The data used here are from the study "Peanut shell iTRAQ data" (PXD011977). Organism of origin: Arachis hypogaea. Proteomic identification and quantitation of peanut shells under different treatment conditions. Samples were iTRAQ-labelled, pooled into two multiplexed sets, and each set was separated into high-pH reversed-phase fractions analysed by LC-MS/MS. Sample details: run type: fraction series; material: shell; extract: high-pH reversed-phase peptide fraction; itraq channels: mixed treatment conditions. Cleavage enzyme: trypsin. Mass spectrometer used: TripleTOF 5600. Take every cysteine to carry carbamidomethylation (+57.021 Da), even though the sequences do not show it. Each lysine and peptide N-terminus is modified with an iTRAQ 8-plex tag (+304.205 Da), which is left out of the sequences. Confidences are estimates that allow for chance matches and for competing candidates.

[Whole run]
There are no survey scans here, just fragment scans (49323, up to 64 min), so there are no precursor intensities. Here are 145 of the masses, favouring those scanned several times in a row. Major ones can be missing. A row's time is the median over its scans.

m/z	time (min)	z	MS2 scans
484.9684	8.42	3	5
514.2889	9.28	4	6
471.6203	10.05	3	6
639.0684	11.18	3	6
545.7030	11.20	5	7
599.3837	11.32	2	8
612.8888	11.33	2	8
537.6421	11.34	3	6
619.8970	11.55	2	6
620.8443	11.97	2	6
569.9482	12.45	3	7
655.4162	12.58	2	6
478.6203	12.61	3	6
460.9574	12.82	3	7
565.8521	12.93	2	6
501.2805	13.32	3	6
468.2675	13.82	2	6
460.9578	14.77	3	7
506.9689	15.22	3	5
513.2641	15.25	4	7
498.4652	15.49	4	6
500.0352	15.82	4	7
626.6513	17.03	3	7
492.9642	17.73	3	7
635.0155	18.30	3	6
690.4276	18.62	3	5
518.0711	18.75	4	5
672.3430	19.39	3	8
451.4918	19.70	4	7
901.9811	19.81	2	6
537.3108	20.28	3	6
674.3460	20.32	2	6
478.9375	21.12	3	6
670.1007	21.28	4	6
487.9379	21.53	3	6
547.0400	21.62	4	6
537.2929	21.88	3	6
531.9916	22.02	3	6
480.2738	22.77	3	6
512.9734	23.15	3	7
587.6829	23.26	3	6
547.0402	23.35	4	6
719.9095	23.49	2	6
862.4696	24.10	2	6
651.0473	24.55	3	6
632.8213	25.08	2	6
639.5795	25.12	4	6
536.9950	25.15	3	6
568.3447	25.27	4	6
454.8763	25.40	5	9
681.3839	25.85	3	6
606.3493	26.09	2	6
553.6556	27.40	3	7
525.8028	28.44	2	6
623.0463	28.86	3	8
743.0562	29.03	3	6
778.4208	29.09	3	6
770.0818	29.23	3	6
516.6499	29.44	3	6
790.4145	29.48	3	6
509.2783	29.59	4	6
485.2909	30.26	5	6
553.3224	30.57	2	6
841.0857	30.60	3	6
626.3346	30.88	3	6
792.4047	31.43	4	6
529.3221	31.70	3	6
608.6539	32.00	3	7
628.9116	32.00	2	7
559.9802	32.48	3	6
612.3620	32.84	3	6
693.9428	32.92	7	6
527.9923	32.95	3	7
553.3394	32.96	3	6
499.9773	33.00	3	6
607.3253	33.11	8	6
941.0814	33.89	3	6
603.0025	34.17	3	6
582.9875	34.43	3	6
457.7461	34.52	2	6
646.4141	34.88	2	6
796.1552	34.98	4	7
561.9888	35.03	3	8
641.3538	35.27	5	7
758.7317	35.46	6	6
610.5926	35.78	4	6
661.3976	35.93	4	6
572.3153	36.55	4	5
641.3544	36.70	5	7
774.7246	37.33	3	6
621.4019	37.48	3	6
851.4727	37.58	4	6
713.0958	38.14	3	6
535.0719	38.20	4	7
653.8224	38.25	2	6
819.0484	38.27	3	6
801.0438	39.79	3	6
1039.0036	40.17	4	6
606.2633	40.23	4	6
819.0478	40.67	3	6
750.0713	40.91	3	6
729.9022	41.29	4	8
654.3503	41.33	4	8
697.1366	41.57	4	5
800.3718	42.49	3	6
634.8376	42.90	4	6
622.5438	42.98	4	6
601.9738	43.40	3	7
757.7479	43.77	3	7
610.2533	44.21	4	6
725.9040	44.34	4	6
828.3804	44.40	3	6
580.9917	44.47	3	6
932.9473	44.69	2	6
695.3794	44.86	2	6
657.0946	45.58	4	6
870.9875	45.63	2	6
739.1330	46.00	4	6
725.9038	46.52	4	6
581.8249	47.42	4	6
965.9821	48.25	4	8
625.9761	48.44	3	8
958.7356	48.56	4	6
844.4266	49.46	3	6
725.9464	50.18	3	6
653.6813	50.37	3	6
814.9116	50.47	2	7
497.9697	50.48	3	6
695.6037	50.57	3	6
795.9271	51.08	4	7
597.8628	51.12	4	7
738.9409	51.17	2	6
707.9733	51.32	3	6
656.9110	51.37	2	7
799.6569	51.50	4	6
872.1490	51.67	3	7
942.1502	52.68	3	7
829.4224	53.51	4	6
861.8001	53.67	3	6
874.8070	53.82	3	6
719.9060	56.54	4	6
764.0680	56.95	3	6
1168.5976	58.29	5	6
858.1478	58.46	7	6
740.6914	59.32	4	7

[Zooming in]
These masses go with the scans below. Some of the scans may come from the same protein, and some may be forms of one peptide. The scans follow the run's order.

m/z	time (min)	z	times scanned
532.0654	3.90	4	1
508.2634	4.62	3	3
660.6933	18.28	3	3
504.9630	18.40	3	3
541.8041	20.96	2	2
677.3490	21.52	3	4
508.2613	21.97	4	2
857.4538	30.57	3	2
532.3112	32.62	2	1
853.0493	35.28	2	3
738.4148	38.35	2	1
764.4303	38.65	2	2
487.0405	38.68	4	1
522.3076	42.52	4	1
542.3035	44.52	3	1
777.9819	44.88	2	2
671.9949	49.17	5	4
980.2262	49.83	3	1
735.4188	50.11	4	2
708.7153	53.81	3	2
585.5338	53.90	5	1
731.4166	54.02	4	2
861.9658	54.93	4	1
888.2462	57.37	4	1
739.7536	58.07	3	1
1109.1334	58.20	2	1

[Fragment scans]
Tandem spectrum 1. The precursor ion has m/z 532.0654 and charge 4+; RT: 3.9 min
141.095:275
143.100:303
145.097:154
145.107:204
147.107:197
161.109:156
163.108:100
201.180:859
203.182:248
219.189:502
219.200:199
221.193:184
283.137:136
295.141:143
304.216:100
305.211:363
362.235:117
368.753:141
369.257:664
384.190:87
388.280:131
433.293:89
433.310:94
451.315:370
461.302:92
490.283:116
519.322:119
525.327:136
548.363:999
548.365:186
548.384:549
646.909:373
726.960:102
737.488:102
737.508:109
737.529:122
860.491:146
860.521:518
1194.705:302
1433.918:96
Labelled peaks:
mz,ion
451.315,y1 +K
548.365,y2 +P
362.235,b1 +G
490.283,b3 +AG
1194.705,b7
305.211,whole tag
Possible identities:
* GAGGQSKPGQTPK (high, 90%)
Protein: CNNM transmembrane domain-containing protein (Ahy_B01g055853, A0A445AXC5)

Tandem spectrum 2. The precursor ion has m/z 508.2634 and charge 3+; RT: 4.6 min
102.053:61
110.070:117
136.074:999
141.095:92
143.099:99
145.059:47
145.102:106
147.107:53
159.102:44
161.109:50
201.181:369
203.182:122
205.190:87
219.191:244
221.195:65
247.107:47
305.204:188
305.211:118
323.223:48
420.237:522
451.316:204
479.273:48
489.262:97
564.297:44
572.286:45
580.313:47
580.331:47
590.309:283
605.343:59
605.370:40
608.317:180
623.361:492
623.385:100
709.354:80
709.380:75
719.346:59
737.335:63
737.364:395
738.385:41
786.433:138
Labelled peaks:
mz,ion
451.316,y1 +K
623.361,y3 +N[Deamidated]G
786.433,y4 +Y
420.237,b1 +D
608.317,b3 +ST
737.364,b4 +E
489.262,b2-H2O
590.309,b3-H2O
719.346,b4-H2O
479.273,a2
580.331,a3
136.074,imm(Y)
305.211,whole tag
Possible identities:
* DSTEYN[Deamidated]GK (high, 95%)
Protein: Stem 28 kDa glycoprotein (Ahy_B09g095017, A0A444XCQ6)

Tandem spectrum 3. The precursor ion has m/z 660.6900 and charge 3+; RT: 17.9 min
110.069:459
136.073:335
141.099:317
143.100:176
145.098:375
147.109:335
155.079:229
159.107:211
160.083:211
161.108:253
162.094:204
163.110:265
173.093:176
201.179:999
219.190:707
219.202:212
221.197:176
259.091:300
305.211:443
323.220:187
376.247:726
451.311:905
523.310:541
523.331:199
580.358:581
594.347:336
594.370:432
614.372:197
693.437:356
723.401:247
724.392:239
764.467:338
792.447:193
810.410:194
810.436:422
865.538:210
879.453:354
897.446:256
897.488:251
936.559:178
Labelled peaks:
mz,ion
451.311,y1 +K
580.358,y2 +E
693.437,y3 +L
764.467,y4 +A
865.538,y5 +T
936.559,y6 +A
376.247,b1 +A
523.310,b2 +F
594.347,b3 +A
723.401,b4 +E
810.436,b5 +S
897.446,b6 +S
879.453,b6-H2O
305.211,whole tag
Possible identities:
* AFAESSM[Oxidation]ATALEK (very high, 99%)
Protein: Isocitrate dehydrogenase [NADP] (Ahy_A07g032256, A0A444YCA5)

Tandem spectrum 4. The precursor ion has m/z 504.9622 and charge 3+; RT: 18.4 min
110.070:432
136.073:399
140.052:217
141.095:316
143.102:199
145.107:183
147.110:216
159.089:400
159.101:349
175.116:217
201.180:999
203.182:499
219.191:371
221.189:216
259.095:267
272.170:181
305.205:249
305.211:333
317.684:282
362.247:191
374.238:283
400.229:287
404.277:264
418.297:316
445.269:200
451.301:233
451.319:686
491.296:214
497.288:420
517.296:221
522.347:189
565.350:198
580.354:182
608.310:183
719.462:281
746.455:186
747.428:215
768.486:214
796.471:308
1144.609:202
Labelled peaks: no assignments
Possible identities: no peptide assigned

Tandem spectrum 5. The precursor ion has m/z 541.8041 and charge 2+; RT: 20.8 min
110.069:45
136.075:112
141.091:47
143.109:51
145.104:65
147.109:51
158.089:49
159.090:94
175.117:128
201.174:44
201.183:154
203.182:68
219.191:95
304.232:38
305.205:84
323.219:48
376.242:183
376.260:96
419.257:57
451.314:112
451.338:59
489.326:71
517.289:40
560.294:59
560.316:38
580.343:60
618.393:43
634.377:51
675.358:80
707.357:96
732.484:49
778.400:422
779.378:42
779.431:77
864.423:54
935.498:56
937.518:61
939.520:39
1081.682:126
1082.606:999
Labelled peaks:
mz,ion
175.117,y1 +R
560.294,y5
707.357,y6 +F
580.343,b3 +AFG
158.089,y1-NH3
1082.606,prec
159.090,imm(W)
Possible identities:
* AFGWAAR (high, 90%)
Protein: mannitol dehydrogenase (Ahy_Scaffold1g107482, A0A444WW01)

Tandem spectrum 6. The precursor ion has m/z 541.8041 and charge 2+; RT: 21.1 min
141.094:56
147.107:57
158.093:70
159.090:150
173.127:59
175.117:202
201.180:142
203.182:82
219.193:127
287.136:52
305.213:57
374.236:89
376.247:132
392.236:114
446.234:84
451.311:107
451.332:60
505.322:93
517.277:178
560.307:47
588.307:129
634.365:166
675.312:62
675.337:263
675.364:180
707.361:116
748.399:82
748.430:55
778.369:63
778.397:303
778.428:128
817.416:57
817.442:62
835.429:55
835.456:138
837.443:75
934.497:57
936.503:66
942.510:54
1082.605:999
Labelled peaks:
mz,ion
175.117,y1 +R
707.361,y6
376.247,b1 +A
837.443,b5
158.093,y1-NH3
748.399,b4-H2O
1082.605,prec
159.090,imm(W)
305.213,whole tag
Possible identities:
* AFGWAAR (high, 90%)
Protein: mannitol dehydrogenase (Ahy_Scaffold1g107482, A0A444WW01)

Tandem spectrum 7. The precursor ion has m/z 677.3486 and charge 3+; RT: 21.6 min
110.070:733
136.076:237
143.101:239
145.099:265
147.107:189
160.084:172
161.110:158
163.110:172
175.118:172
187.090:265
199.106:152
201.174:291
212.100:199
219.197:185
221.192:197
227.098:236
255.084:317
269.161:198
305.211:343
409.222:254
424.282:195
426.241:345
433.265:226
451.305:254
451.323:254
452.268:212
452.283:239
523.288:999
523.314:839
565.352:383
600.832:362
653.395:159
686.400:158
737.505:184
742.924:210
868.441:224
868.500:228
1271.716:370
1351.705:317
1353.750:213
Labelled peaks:
mz,ion
175.118,y1 +R
426.241,y4 +PPG
523.288,y5 +P
452.283,b1 +F
409.222,y4-NH3
424.282,a1
110.070,imm(H)
305.211,whole tag
Possible identities:
* FISSEPEEFHPPPGR (high, 90%)
Protein: Phosphotransferase (Ahy_B05g074721, A0A444YZK1)

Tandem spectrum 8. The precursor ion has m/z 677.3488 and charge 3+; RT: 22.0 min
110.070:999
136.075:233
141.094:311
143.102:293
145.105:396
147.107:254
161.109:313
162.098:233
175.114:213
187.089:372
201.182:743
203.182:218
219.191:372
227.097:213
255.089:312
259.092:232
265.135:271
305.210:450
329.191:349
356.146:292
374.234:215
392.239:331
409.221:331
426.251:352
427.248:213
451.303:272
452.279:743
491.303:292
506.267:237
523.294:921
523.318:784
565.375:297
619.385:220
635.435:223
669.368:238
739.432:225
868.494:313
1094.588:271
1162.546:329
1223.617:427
Same precursor as scan 7 and at about the same time. The peaks in common include that scan's b1, y4 and y5.
Labelled peaks:
mz,ion
329.191,y3 +PGR
426.251,y4 +P
523.294,y5 +P
1162.546,y10
452.279,b1 +F
565.375,b2 +I
739.432,b4 +SS
1094.588,b7 +EPE
1223.617,b8 +E
409.221,y4-NH3
506.267,y5-NH3
356.146,int(EPE)
110.070,imm(H)
Possible identities:
* FISSEPEEFHPPPGR (very high, 99%)
Protein: Phosphotransferase (Ahy_B05g074721, A0A444YZK1)

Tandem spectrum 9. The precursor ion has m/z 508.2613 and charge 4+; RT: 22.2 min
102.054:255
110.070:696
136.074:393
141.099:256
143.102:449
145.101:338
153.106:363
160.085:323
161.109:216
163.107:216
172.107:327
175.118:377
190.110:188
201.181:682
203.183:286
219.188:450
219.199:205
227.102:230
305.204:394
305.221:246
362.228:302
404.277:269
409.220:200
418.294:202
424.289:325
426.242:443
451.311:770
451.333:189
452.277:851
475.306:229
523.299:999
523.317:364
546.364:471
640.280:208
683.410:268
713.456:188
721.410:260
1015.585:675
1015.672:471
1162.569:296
Same neutral mass as scan 7, at another charge. Shared peaks include scan 7's b1, y1, y4 and y5.
Labelled peaks:
mz,ion
175.118,y1 +R
426.242,y4 +PPG
523.299,y5 +P
1162.569,y10
452.277,b1 +F
409.220,y4-NH3
721.410,b4-H2O
424.289,a1
102.054,imm(E)
110.070,imm(H)
Possible identities:
* FISSEPEEFHPPPGR (high, 90%)
Protein: Phosphotransferase (Ahy_B05g074721, A0A444YZK1)

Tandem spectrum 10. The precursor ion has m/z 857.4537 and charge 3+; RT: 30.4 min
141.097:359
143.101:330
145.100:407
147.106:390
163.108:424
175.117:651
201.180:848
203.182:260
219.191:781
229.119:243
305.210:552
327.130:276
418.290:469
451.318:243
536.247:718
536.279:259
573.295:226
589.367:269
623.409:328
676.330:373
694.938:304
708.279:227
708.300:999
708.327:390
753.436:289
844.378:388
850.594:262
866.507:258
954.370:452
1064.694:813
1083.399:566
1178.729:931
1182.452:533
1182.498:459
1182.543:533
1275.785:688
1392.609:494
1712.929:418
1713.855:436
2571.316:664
Labelled peaks:
mz,ion
175.117,y1 +R
536.247,y4 +EMT
708.300,y6 +GD
954.370,y8 +MD
1083.399,y9 +E
1182.498,y10 +V
1392.609,y12 +PI
418.290,b1 +I
850.594,b2 +K
1064.694,b4 +VD
1178.729,b5 +N
1275.785,b6 +P
694.938,b7^2+ +I
229.119,int(VE)
327.130,int(DNP)
305.210,whole tag
Possible identities:
* IKVDNPIVEMDGDEMTR (very high, 99%)
Protein: Isocitrate dehydrogenase [NADP] (Ahy_A07g032256, A0A444YCA5)

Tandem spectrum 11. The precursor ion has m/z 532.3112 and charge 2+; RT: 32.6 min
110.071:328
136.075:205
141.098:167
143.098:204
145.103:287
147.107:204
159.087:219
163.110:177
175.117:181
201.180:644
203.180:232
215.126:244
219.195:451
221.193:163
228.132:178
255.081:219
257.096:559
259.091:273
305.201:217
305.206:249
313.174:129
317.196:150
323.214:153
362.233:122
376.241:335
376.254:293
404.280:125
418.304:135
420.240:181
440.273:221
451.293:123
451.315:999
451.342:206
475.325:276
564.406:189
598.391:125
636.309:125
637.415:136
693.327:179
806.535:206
Labelled peaks: no assignments
Possible identities: none found

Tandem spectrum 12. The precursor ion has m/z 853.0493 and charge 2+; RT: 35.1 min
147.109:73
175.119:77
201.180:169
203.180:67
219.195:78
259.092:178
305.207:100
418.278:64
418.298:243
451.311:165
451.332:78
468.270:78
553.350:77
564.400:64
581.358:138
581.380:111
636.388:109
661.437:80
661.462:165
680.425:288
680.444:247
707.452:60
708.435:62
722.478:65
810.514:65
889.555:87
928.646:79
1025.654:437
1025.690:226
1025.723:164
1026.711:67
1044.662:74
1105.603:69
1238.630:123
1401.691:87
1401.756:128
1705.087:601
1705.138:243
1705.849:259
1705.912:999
Labelled peaks:
mz,ion
451.311,y1 +K
564.400,y2 +L
661.462,y3 +P
1025.654,y7
418.298,b1 +I
581.358,b2 +Y
680.425,b3 +V
1705.087,prec
Possible identities:
* IYVPPGIPLK (very high, 99%)
Protein: pyruvate decarboxylase (Ahy_A10g051169, A0A445BBS5)

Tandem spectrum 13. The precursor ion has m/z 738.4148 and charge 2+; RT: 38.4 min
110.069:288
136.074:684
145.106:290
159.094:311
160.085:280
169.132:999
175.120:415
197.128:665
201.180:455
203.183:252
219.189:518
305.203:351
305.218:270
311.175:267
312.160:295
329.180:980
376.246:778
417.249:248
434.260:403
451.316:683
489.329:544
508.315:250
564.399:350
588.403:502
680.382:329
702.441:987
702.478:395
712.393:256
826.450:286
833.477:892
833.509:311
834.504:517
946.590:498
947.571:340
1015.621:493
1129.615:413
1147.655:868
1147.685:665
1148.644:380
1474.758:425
Labelled peaks:
mz,ion
329.180,y3 +PVN
376.246,b1 +A
489.329,b2 +L
588.403,b3 +V
702.441,b4 +N
833.477,b5 +M
1147.655,b8 +ISN
312.160,y3-NH3
1129.615,b8-H2O
Possible identities:
* ALVNMISNPVN (very high, 99%)
Protein: Malate dehydrogenase (Ahy_B03g066347, A0A445A3S6)

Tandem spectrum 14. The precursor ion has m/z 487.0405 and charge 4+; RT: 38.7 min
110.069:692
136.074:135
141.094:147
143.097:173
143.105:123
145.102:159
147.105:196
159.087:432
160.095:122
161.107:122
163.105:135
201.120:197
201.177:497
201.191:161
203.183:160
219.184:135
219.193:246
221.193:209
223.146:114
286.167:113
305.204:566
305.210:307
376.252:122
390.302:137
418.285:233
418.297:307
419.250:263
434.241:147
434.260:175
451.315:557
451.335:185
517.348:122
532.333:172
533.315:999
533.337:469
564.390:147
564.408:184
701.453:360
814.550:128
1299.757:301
Labelled peaks:
mz,ion
451.315,y1 +K
564.408,y2 +L
701.453,y3 +H
814.550,y4 +L
1299.757,y8
418.297,b1 +L
533.315,b2 +D
390.302,a1
110.069,imm(H)
Possible identities:
* LDIGNWQLHLK (very high, 99%)
Protein: Mannosyl-oligosaccharide glucosidase (Ahy_B03g061827, A0A444ZS71)

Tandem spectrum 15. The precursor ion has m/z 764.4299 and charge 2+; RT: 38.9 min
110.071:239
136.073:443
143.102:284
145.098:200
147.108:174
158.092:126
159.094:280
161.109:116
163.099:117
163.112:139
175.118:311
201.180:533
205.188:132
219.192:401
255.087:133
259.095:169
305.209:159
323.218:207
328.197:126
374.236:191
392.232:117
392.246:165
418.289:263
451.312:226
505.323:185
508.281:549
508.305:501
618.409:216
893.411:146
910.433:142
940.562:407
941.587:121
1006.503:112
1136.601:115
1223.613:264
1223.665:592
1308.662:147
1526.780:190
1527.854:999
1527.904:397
Labelled peaks:
mz,ion
175.118,y1 +R
508.281,y4 +YGL
910.433,y7 +WTD
1136.601,y9 +LL
392.246,b1 +S
505.323,b2 +L
618.409,b3 +L
158.092,y1-NH3
328.197,y3-NH3
893.411,y7-NH3
1006.503,y8-NH3
136.073,imm(Y)
305.209,whole tag
Possible identities:
* SLLWTDYGLR (very high, 99%)
Protein: Mannosyl-oligosaccharide glucosidase (Ahy_B03g061827, A0A444ZS71)

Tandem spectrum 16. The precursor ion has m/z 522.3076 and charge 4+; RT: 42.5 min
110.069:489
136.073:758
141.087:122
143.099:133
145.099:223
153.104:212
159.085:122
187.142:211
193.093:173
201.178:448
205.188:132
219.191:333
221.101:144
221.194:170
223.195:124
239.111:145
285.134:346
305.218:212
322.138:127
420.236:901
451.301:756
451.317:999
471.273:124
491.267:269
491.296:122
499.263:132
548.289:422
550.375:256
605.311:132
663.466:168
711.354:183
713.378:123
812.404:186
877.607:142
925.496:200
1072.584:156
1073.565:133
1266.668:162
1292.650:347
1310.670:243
Labelled peaks:
mz,ion
451.317,y1 +K
550.375,y2 +V
663.466,y3 +I
877.607,y5 +TL
420.236,b1 +N[Deamidated]
491.267,b2 +A
548.289,b3 +G
711.354,b4 +Y
812.404,b5 +T
925.496,b6 +I
605.311,b8^2+ +FH
1310.670,b9 +T
1292.650,b9-H2O
221.101,int(HT-H2O)
239.111,int(HT)
285.134,int(FH)
322.138,int(GYT)
499.263,int(TIFH)
110.069,imm(H)
136.073,imm(Y)
Possible identities:
* N[Deamidated]AGYTIFHTLIVK (very high, 99%)
Protein: Stem 28 kDa glycoprotein (Ahy_B09g095017, A0A444XCQ6)

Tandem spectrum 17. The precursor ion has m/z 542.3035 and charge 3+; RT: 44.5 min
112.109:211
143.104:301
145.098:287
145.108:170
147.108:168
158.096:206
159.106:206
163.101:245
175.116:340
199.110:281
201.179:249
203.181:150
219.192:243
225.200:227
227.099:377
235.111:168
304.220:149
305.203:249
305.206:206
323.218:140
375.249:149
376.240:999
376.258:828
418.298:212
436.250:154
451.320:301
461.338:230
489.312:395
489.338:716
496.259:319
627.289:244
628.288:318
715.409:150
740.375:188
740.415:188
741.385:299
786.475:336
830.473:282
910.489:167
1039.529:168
Labelled peaks:
mz,ion
175.116,y1 +R
496.259,y4 +SSF
627.289,y5 +M
740.375,y6 +L
910.489,y8 +AV
1039.529,y9 +E
376.258,b1 +A
489.338,b2 +I
786.475,b5 +PEA
158.096,y1-NH3
461.338,a2
Possible identities:
* AIPEAVLMSSFR (very high, 99%)
Protein: Cupin type-1 domain-containing protein (Ahy_B02g060147, A0A445AI08)

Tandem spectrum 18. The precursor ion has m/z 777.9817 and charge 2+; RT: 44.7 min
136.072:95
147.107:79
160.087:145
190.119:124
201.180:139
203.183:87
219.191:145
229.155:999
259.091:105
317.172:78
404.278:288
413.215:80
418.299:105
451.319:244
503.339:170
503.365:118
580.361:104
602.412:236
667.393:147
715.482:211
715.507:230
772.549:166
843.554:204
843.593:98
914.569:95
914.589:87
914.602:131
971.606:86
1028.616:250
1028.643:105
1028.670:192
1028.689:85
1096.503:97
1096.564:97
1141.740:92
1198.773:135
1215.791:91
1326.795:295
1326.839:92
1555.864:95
Labelled peaks:
mz,ion
229.155,y2 +PL
404.278,b1 +V
602.412,b3 +VV
715.507,b4 +L
843.554,b6 +GA
914.602,b7 +A
971.606,b8 +G
1028.643,b9 +G
1141.740,b10 +I
1326.795,b12 +GQ
Possible identities:
* VVVLGAAGGIGQPL (very high, 99%)
Protein: Malate dehydrogenase (Ahy_B03g066347, A0A445A3S6)

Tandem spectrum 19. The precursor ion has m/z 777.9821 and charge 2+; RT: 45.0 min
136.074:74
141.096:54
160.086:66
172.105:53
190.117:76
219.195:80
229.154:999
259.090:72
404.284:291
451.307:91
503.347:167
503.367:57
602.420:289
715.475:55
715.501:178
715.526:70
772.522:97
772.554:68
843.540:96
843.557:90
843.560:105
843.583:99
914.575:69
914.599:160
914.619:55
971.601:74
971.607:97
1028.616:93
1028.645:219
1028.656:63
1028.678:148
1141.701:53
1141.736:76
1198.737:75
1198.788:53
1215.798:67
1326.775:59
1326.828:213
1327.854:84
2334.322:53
Same precursor as scan 18 and at about the same time. Shared peaks include scan 18's b3, b4, b6, b7, b8, b9, b10 and y2.
Labelled peaks:
mz,ion
229.154,y2 +PL
404.284,b1 +V
503.347,b2 +V
602.420,b3 +V
715.501,b4 +L
772.522,b5 +G
843.560,b6 +A
914.599,b7 +A
971.607,b8 +G
1028.645,b9 +G
1141.736,b10 +I
1198.737,b11 +G
1326.828,b12 +Q
Possible identities:
* VVVLGAAGGIGQPL (very high, 99%)
Protein: Malate dehydrogenase (Ahy_B03g066347, A0A445A3S6)

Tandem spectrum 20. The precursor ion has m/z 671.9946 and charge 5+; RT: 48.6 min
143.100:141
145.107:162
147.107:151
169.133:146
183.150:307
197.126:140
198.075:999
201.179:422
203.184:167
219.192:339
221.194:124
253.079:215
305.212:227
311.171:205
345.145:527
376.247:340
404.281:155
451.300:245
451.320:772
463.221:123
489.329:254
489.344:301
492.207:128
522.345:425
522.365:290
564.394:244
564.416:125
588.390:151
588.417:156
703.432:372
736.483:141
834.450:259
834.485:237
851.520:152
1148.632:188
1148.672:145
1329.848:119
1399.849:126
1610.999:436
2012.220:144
Labelled peaks:
mz,ion
451.320,y1 +K
1329.848,y6
1610.999,y9 +PIA
2012.220,y13
376.247,b1 +A
489.329,b2 +L
703.432,b4 +VN[Deamidated]
834.485,b5 +M
1148.632,b8 +ISN
311.171,int(NPV)
305.212,whole tag
Possible identities:
* ALVN[Deamidated]MISNPVNSTVPIAAEVFKK (high, 90%)
Protein: Malate dehydrogenase (Ahy_B03g066347, A0A445A3S6)

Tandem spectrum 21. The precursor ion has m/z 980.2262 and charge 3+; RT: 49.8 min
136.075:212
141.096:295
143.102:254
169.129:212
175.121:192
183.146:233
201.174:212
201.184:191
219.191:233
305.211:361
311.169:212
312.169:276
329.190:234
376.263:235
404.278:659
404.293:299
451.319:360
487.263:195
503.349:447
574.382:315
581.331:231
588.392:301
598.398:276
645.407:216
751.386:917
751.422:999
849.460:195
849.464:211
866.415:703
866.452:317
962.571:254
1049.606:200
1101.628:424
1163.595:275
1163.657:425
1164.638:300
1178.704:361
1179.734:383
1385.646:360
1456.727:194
Labelled peaks:
mz,ion
451.319,y1 +K
598.398,y2 +F
1178.704,y8
588.392,b3 +ALV
849.464,b5 +NM[Oxidation]
962.571,b6 +I
1049.606,b7 +S
1163.657,b8 +N
Possible identities:
* ALVNM[Oxidation]ISNPVNSTVPIAAEVFK (high, 90%)
Protein: Malate dehydrogenase (Ahy_B03g066347, A0A445A3S6)

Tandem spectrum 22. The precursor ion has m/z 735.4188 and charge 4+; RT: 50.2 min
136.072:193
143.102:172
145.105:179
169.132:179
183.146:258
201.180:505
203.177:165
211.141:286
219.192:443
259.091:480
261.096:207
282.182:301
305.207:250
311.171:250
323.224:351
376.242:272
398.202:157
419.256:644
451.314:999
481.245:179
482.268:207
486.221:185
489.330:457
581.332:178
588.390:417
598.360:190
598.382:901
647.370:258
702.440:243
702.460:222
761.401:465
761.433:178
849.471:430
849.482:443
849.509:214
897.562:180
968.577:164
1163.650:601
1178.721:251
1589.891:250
The same neutral mass as scan 21, in a different charge state and at about the same time. Shared peaks include that scan's b3, b5, b8, y1 and y8.
Labelled peaks:
mz,ion
451.314,y1 +K
598.382,y2 +F
968.577,y6
1178.721,y8 +PI
376.242,b1 +A
489.330,b2 +L
588.390,b3 +V
702.440,b4 +N
849.482,b5 +M[Oxidation]
1163.650,b8 +ISN
581.332,y8-NH3^2+
282.182,int(PIA)
311.171,int(NPV)
398.202,int(SNPV)
Possible identities:
* ALVNM[Oxidation]ISNPVNSTVPIAAEVFK (high, 90%)
Protein: Malate dehydrogenase (Ahy_B03g066347, A0A445A3S6)

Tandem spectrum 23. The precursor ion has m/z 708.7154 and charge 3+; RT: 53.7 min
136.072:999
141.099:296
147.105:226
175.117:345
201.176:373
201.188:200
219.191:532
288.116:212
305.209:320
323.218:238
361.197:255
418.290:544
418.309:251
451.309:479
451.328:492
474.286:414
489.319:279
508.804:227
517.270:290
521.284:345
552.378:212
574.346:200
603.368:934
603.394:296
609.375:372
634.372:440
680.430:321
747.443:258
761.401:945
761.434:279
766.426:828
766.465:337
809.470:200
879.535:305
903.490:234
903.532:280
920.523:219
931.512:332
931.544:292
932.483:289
Labelled peaks:
mz,ion
175.117,y1 +R
361.197,y2 +W
474.286,y3 +L
761.401,y6 +SAE
931.512,y8 +GI
418.290,b1 +L
603.368,b3 +AN
766.426,b4 +Y
879.535,b5 +L
521.284,y9-H2O^2+
288.116,int(SAE)
305.209,whole tag
Possible identities:
* LANYLEGQGISAELWR (very high, 99%)
Protein: Thymidylate kinase (Ahy_B08g092641, A0A444Y484)

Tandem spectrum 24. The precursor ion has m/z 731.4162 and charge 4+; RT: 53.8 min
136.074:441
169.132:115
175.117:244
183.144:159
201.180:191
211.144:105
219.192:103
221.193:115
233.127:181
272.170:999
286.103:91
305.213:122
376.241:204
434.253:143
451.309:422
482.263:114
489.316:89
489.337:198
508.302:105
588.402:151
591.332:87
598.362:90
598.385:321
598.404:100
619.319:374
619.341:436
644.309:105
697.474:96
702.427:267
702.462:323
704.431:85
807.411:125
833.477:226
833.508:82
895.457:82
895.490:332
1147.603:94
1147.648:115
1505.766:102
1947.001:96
Against scan 22, this peptide measures about 16.01 Da lighter. The peaks in common include that scan's b2, b3, y1 and y2. Shifted by that mass: scan 22's b5 to 833.477, b8 to 1147.648.
Labelled peaks:
mz,ion
451.309,y1 +K
598.385,y2 +F
489.337,b2 +AL
588.402,b3 +V
833.477,b5 +NM
1147.648,b8 +ISN
305.213,whole tag
Possible identities:
* ALVNMISNPVNSTVPIAAEVFK (high, 90%)
Protein: Malate dehydrogenase (Ahy_B03g066347, A0A445A3S6)

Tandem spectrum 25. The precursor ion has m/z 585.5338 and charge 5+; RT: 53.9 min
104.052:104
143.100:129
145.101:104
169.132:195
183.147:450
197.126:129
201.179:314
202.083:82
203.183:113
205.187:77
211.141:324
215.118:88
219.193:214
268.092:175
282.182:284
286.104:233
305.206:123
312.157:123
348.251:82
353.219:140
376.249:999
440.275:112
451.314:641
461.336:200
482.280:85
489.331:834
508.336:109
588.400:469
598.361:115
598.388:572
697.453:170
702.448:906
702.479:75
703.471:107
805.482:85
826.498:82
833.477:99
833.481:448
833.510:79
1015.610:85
Labelled peaks:
mz,ion
451.314,y1 +K
598.388,y2 +F
697.453,y3 +V
826.498,y4 +E
376.249,b1 +A
489.331,b2 +L
588.400,b3 +V
702.448,b4 +N
833.481,b5 +M
348.251,a1
461.336,a2
202.083,int(NS)
282.182,int(PIA)
312.157,int(N[Deamidated]PV)
353.219,int(PIAA)
104.052,imm(M)
Possible identities:
* ALVNMISN[Deamidated]PVNSTVPIAAEVFK (low, 40%)
* ALVNMISNPVN[Deamidated]STVPIAAEVFK (very low, 30%)
* ALVNMISNPVNSTVPIAAEVFK via the M+1 peak (very low, 20%)
Protein: Malate dehydrogenase (Ahy_B03g066347, A0A445A3S6)

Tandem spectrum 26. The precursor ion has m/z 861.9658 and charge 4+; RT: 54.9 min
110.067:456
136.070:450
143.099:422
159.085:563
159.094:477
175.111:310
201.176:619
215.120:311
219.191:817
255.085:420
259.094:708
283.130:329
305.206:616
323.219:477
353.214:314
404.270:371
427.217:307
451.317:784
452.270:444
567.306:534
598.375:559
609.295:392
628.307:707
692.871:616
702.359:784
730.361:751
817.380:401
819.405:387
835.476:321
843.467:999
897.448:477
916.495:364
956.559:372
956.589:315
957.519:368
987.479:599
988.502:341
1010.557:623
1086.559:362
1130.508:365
Labelled peaks:
mz,ion
451.317,y1 +K
598.375,y2 +F
628.307,b2 +YC
897.448,b5 +PTA
Possible identities:
* YCPTALVNMISNPVNSTVPIAAEVFK via the M+1 peak (very low, 10%)
* YCPTALVN[Deamidated]MISNPVNSTVPIAAEVFK (very low, 10%)
* YCPTALVNMISN[Deamidated]PVNSTVPIAAEVFK (very low, 10%)
* YCPTALVNMISNPVN[Deamidated]STVPIAAEVFK (very low, 10%)
Protein: Malate dehydrogenase (Ahy_B03g066347, A0A445A3S6), if the peptide is right

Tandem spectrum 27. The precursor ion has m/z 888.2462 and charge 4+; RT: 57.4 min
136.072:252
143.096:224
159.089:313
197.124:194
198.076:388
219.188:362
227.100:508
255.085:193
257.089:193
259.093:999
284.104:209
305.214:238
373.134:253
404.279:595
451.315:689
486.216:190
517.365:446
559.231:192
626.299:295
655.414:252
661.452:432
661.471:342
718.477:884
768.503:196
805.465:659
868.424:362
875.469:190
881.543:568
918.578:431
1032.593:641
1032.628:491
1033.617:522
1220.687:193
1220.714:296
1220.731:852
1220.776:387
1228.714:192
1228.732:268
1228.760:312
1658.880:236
Labelled peaks:
mz,ion
451.315,y1 +K
661.452,y3 +PI
718.477,y4 +G
881.543,y5 +Y
1220.714,y8 +PEI
404.279,b1 +V
517.365,b2 +I
805.465,b5 +SSN
1032.593,b7 +LN
1228.714,b9 +PV
373.134,int(NEE)
486.216,int(NEEI)
159.089,imm(W)
305.214,whole tag
Possible identities:
* VISSNLNPVWNEEIMLSVPEIYGPIK (high, 90%)
Protein: ADP-ribosylation factor GTPase-activating protein (Ahy_Scaffold6g107844, A0A444WNZ6)

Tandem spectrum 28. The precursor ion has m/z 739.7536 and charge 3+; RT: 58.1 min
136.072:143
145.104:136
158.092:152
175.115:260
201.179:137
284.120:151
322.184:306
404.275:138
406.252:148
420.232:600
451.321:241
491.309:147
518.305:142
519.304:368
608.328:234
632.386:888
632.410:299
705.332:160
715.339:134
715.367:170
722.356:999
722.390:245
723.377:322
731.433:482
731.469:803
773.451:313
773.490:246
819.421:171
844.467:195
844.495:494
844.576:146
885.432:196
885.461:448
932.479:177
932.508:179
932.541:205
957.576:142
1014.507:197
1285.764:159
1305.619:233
Labelled peaks:
mz,ion
773.451,y7
844.495,y8 +A
957.576,y9 +L
1285.764,y12 +INT
608.328,b3 +TSD
722.356,b4 +N
819.421,b5 +P
932.508,b6 +I
158.092,y1-NH3
705.332,b4-NH3
Possible identities:
* TSDNPIINTLAGELSLVR (high, 90%)
Protein: Cupin type-1 domain-containing protein (Ahy_B02g060147, A0A445AI08)

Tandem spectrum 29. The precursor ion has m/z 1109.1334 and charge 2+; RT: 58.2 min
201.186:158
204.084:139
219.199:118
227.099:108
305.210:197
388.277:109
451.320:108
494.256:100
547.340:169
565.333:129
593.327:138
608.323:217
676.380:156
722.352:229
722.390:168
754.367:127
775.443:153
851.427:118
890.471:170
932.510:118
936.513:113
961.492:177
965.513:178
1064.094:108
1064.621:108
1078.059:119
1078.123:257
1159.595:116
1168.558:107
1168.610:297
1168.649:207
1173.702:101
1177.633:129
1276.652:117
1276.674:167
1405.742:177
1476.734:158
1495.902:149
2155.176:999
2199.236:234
The same neutral mass as scan 28, in a different charge state and at about the same time. Shared peaks include that scan's b3, b4 and b6.
Labelled peaks:
mz,ion
1495.902,y14
608.323,b3 +TSD
722.352,b4 +N
932.510,b6 +PI
Possible identities:
* TSDNPIINTLAGELSLVR (low, 60%)
Protein: Cupin type-1 domain-containing protein (Ahy_B02g060147, A0A445AI08), if the peptide is right
Apparently also in the isolation window: LEEVDASEVEAVFKPLGPEVEELSV, 3+, precursor 1108.27. Ions: b2 547.340, b3 676.380, y11 1168.610, b9 1276.652, b11 1476.734, b14 2155.176

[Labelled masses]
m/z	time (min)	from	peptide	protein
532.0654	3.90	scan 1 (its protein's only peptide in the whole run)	GAGGQSKPGQTPK	CNNM transmembrane domain-containing protein (A0A445AXC5) (rests on one peptide)
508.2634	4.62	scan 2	DSTEYN[Deamidated]GK	Stem 28 kDa glycoprotein (A0A444XCQ6)
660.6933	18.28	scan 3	AFAESSM[Oxidation]ATALEK	Isocitrate dehydrogenase [NADP] (A0A444YCA5)
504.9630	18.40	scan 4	unassigned	-
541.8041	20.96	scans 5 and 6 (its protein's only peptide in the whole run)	AFGWAAR	mannitol dehydrogenase (A0A444WW01) (rests on one peptide)
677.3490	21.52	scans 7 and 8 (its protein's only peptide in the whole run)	FISSEPEEFHPPPGR	Phosphotransferase (A0A444YZK1) (rests on one peptide)
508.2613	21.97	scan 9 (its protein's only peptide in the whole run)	FISSEPEEFHPPPGR	Phosphotransferase (A0A444YZK1) (rests on one peptide)
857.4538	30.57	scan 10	IKVDNPIVEMDGDEMTR	Isocitrate dehydrogenase [NADP] (A0A444YCA5)
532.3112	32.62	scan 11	unassigned	-
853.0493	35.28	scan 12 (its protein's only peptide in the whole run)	IYVPPGIPLK	pyruvate decarboxylase (A0A445BBS5) (rests on one peptide)
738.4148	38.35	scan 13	ALVNMISNPVN	Malate dehydrogenase (A0A445A3S6)
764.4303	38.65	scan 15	SLLWTDYGLR	Mannosyl-oligosaccharide glucosidase (A0A444ZS71)
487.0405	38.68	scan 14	LDIGNWQLHLK	Mannosyl-oligosaccharide glucosidase (A0A444ZS71)
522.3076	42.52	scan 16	N[Deamidated]AGYTIFHTLIVK	Stem 28 kDa glycoprotein (A0A444XCQ6)
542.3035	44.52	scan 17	AIPEAVLMSSFR	Cupin type-1 domain-containing protein (A0A445AI08)
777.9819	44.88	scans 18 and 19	VVVLGAAGGIGQPL	Malate dehydrogenase (A0A445A3S6)
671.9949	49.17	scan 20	ALVN[Deamidated]MISNPVNSTVPIAAEVFKK	Malate dehydrogenase (A0A445A3S6)
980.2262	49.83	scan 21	ALVNM[Oxidation]ISNPVNSTVPIAAEVFK	Malate dehydrogenase (A0A445A3S6)
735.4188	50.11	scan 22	ALVNM[Oxidation]ISNPVNSTVPIAAEVFK	Malate dehydrogenase (A0A445A3S6)
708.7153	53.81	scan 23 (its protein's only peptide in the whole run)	LANYLEGQGISAELWR	Thymidylate kinase (A0A444Y484) (rests on one peptide)
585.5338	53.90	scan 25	ALVNMISN[Deamidated]PVNSTVPIAAEVFK (uncertain)	Malate dehydrogenase (A0A445A3S6)
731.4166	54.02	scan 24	ALVNMISNPVNSTVPIAAEVFK	Malate dehydrogenase (A0A445A3S6)
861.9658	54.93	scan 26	YCPTALVNMISNPVNSTVPIAAEVFK via the M+1 peak (only a guess)	Malate dehydrogenase (A0A445A3S6), if the peptide is right
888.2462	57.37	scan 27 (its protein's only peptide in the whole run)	VISSNLNPVWNEEIMLSVPEIYGPIK	ADP-ribosylation factor GTPase-activating protein (A0A444WNZ6) (rests on one peptide)
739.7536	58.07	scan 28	TSDNPIINTLAGELSLVR	Cupin type-1 domain-containing protein (A0A445AI08)
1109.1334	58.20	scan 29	TSDNPIINTLAGELSLVR (uncertain)	Cupin type-1 domain-containing protein (A0A445AI08), if the peptide is right

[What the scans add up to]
- Scans 2 and 16: 2 peptides of Stem 28 kDa glycoprotein (Ahy_B09g095017, A0A444XCQ6). These scans cover residues 197-217 of its 268 residues.
- Scans 3 and 10: 2 peptides of Isocitrate dehydrogenase [NADP] (Ahy_A07g032256, A0A444YCA5). These scans cover residues 6-22 and 192-204 of its 411 residues.
- Scans 13, 18, 19, 20, 21, 22, 24 and 25: 4 peptides of Malate dehydrogenase (Ahy_B03g066347, A0A445A3S6). These scans cover residues 36-49 and 144-166 of its 345 residues. Scan 26 may belong here too.
- Scans 14 and 15: 2 peptides of Mannosyl-oligosaccharide glucosidase (Ahy_B03g061827, A0A444ZS71). These scans cover residues 258-268 and 736-745 of its 856 residues.
- Scans 17 and 28: 2 peptides of Cupin type-1 domain-containing protein (Ahy_B02g060147, A0A445AI08). These scans cover residues 404-433 of its 459 residues. Scan 29 may belong here too.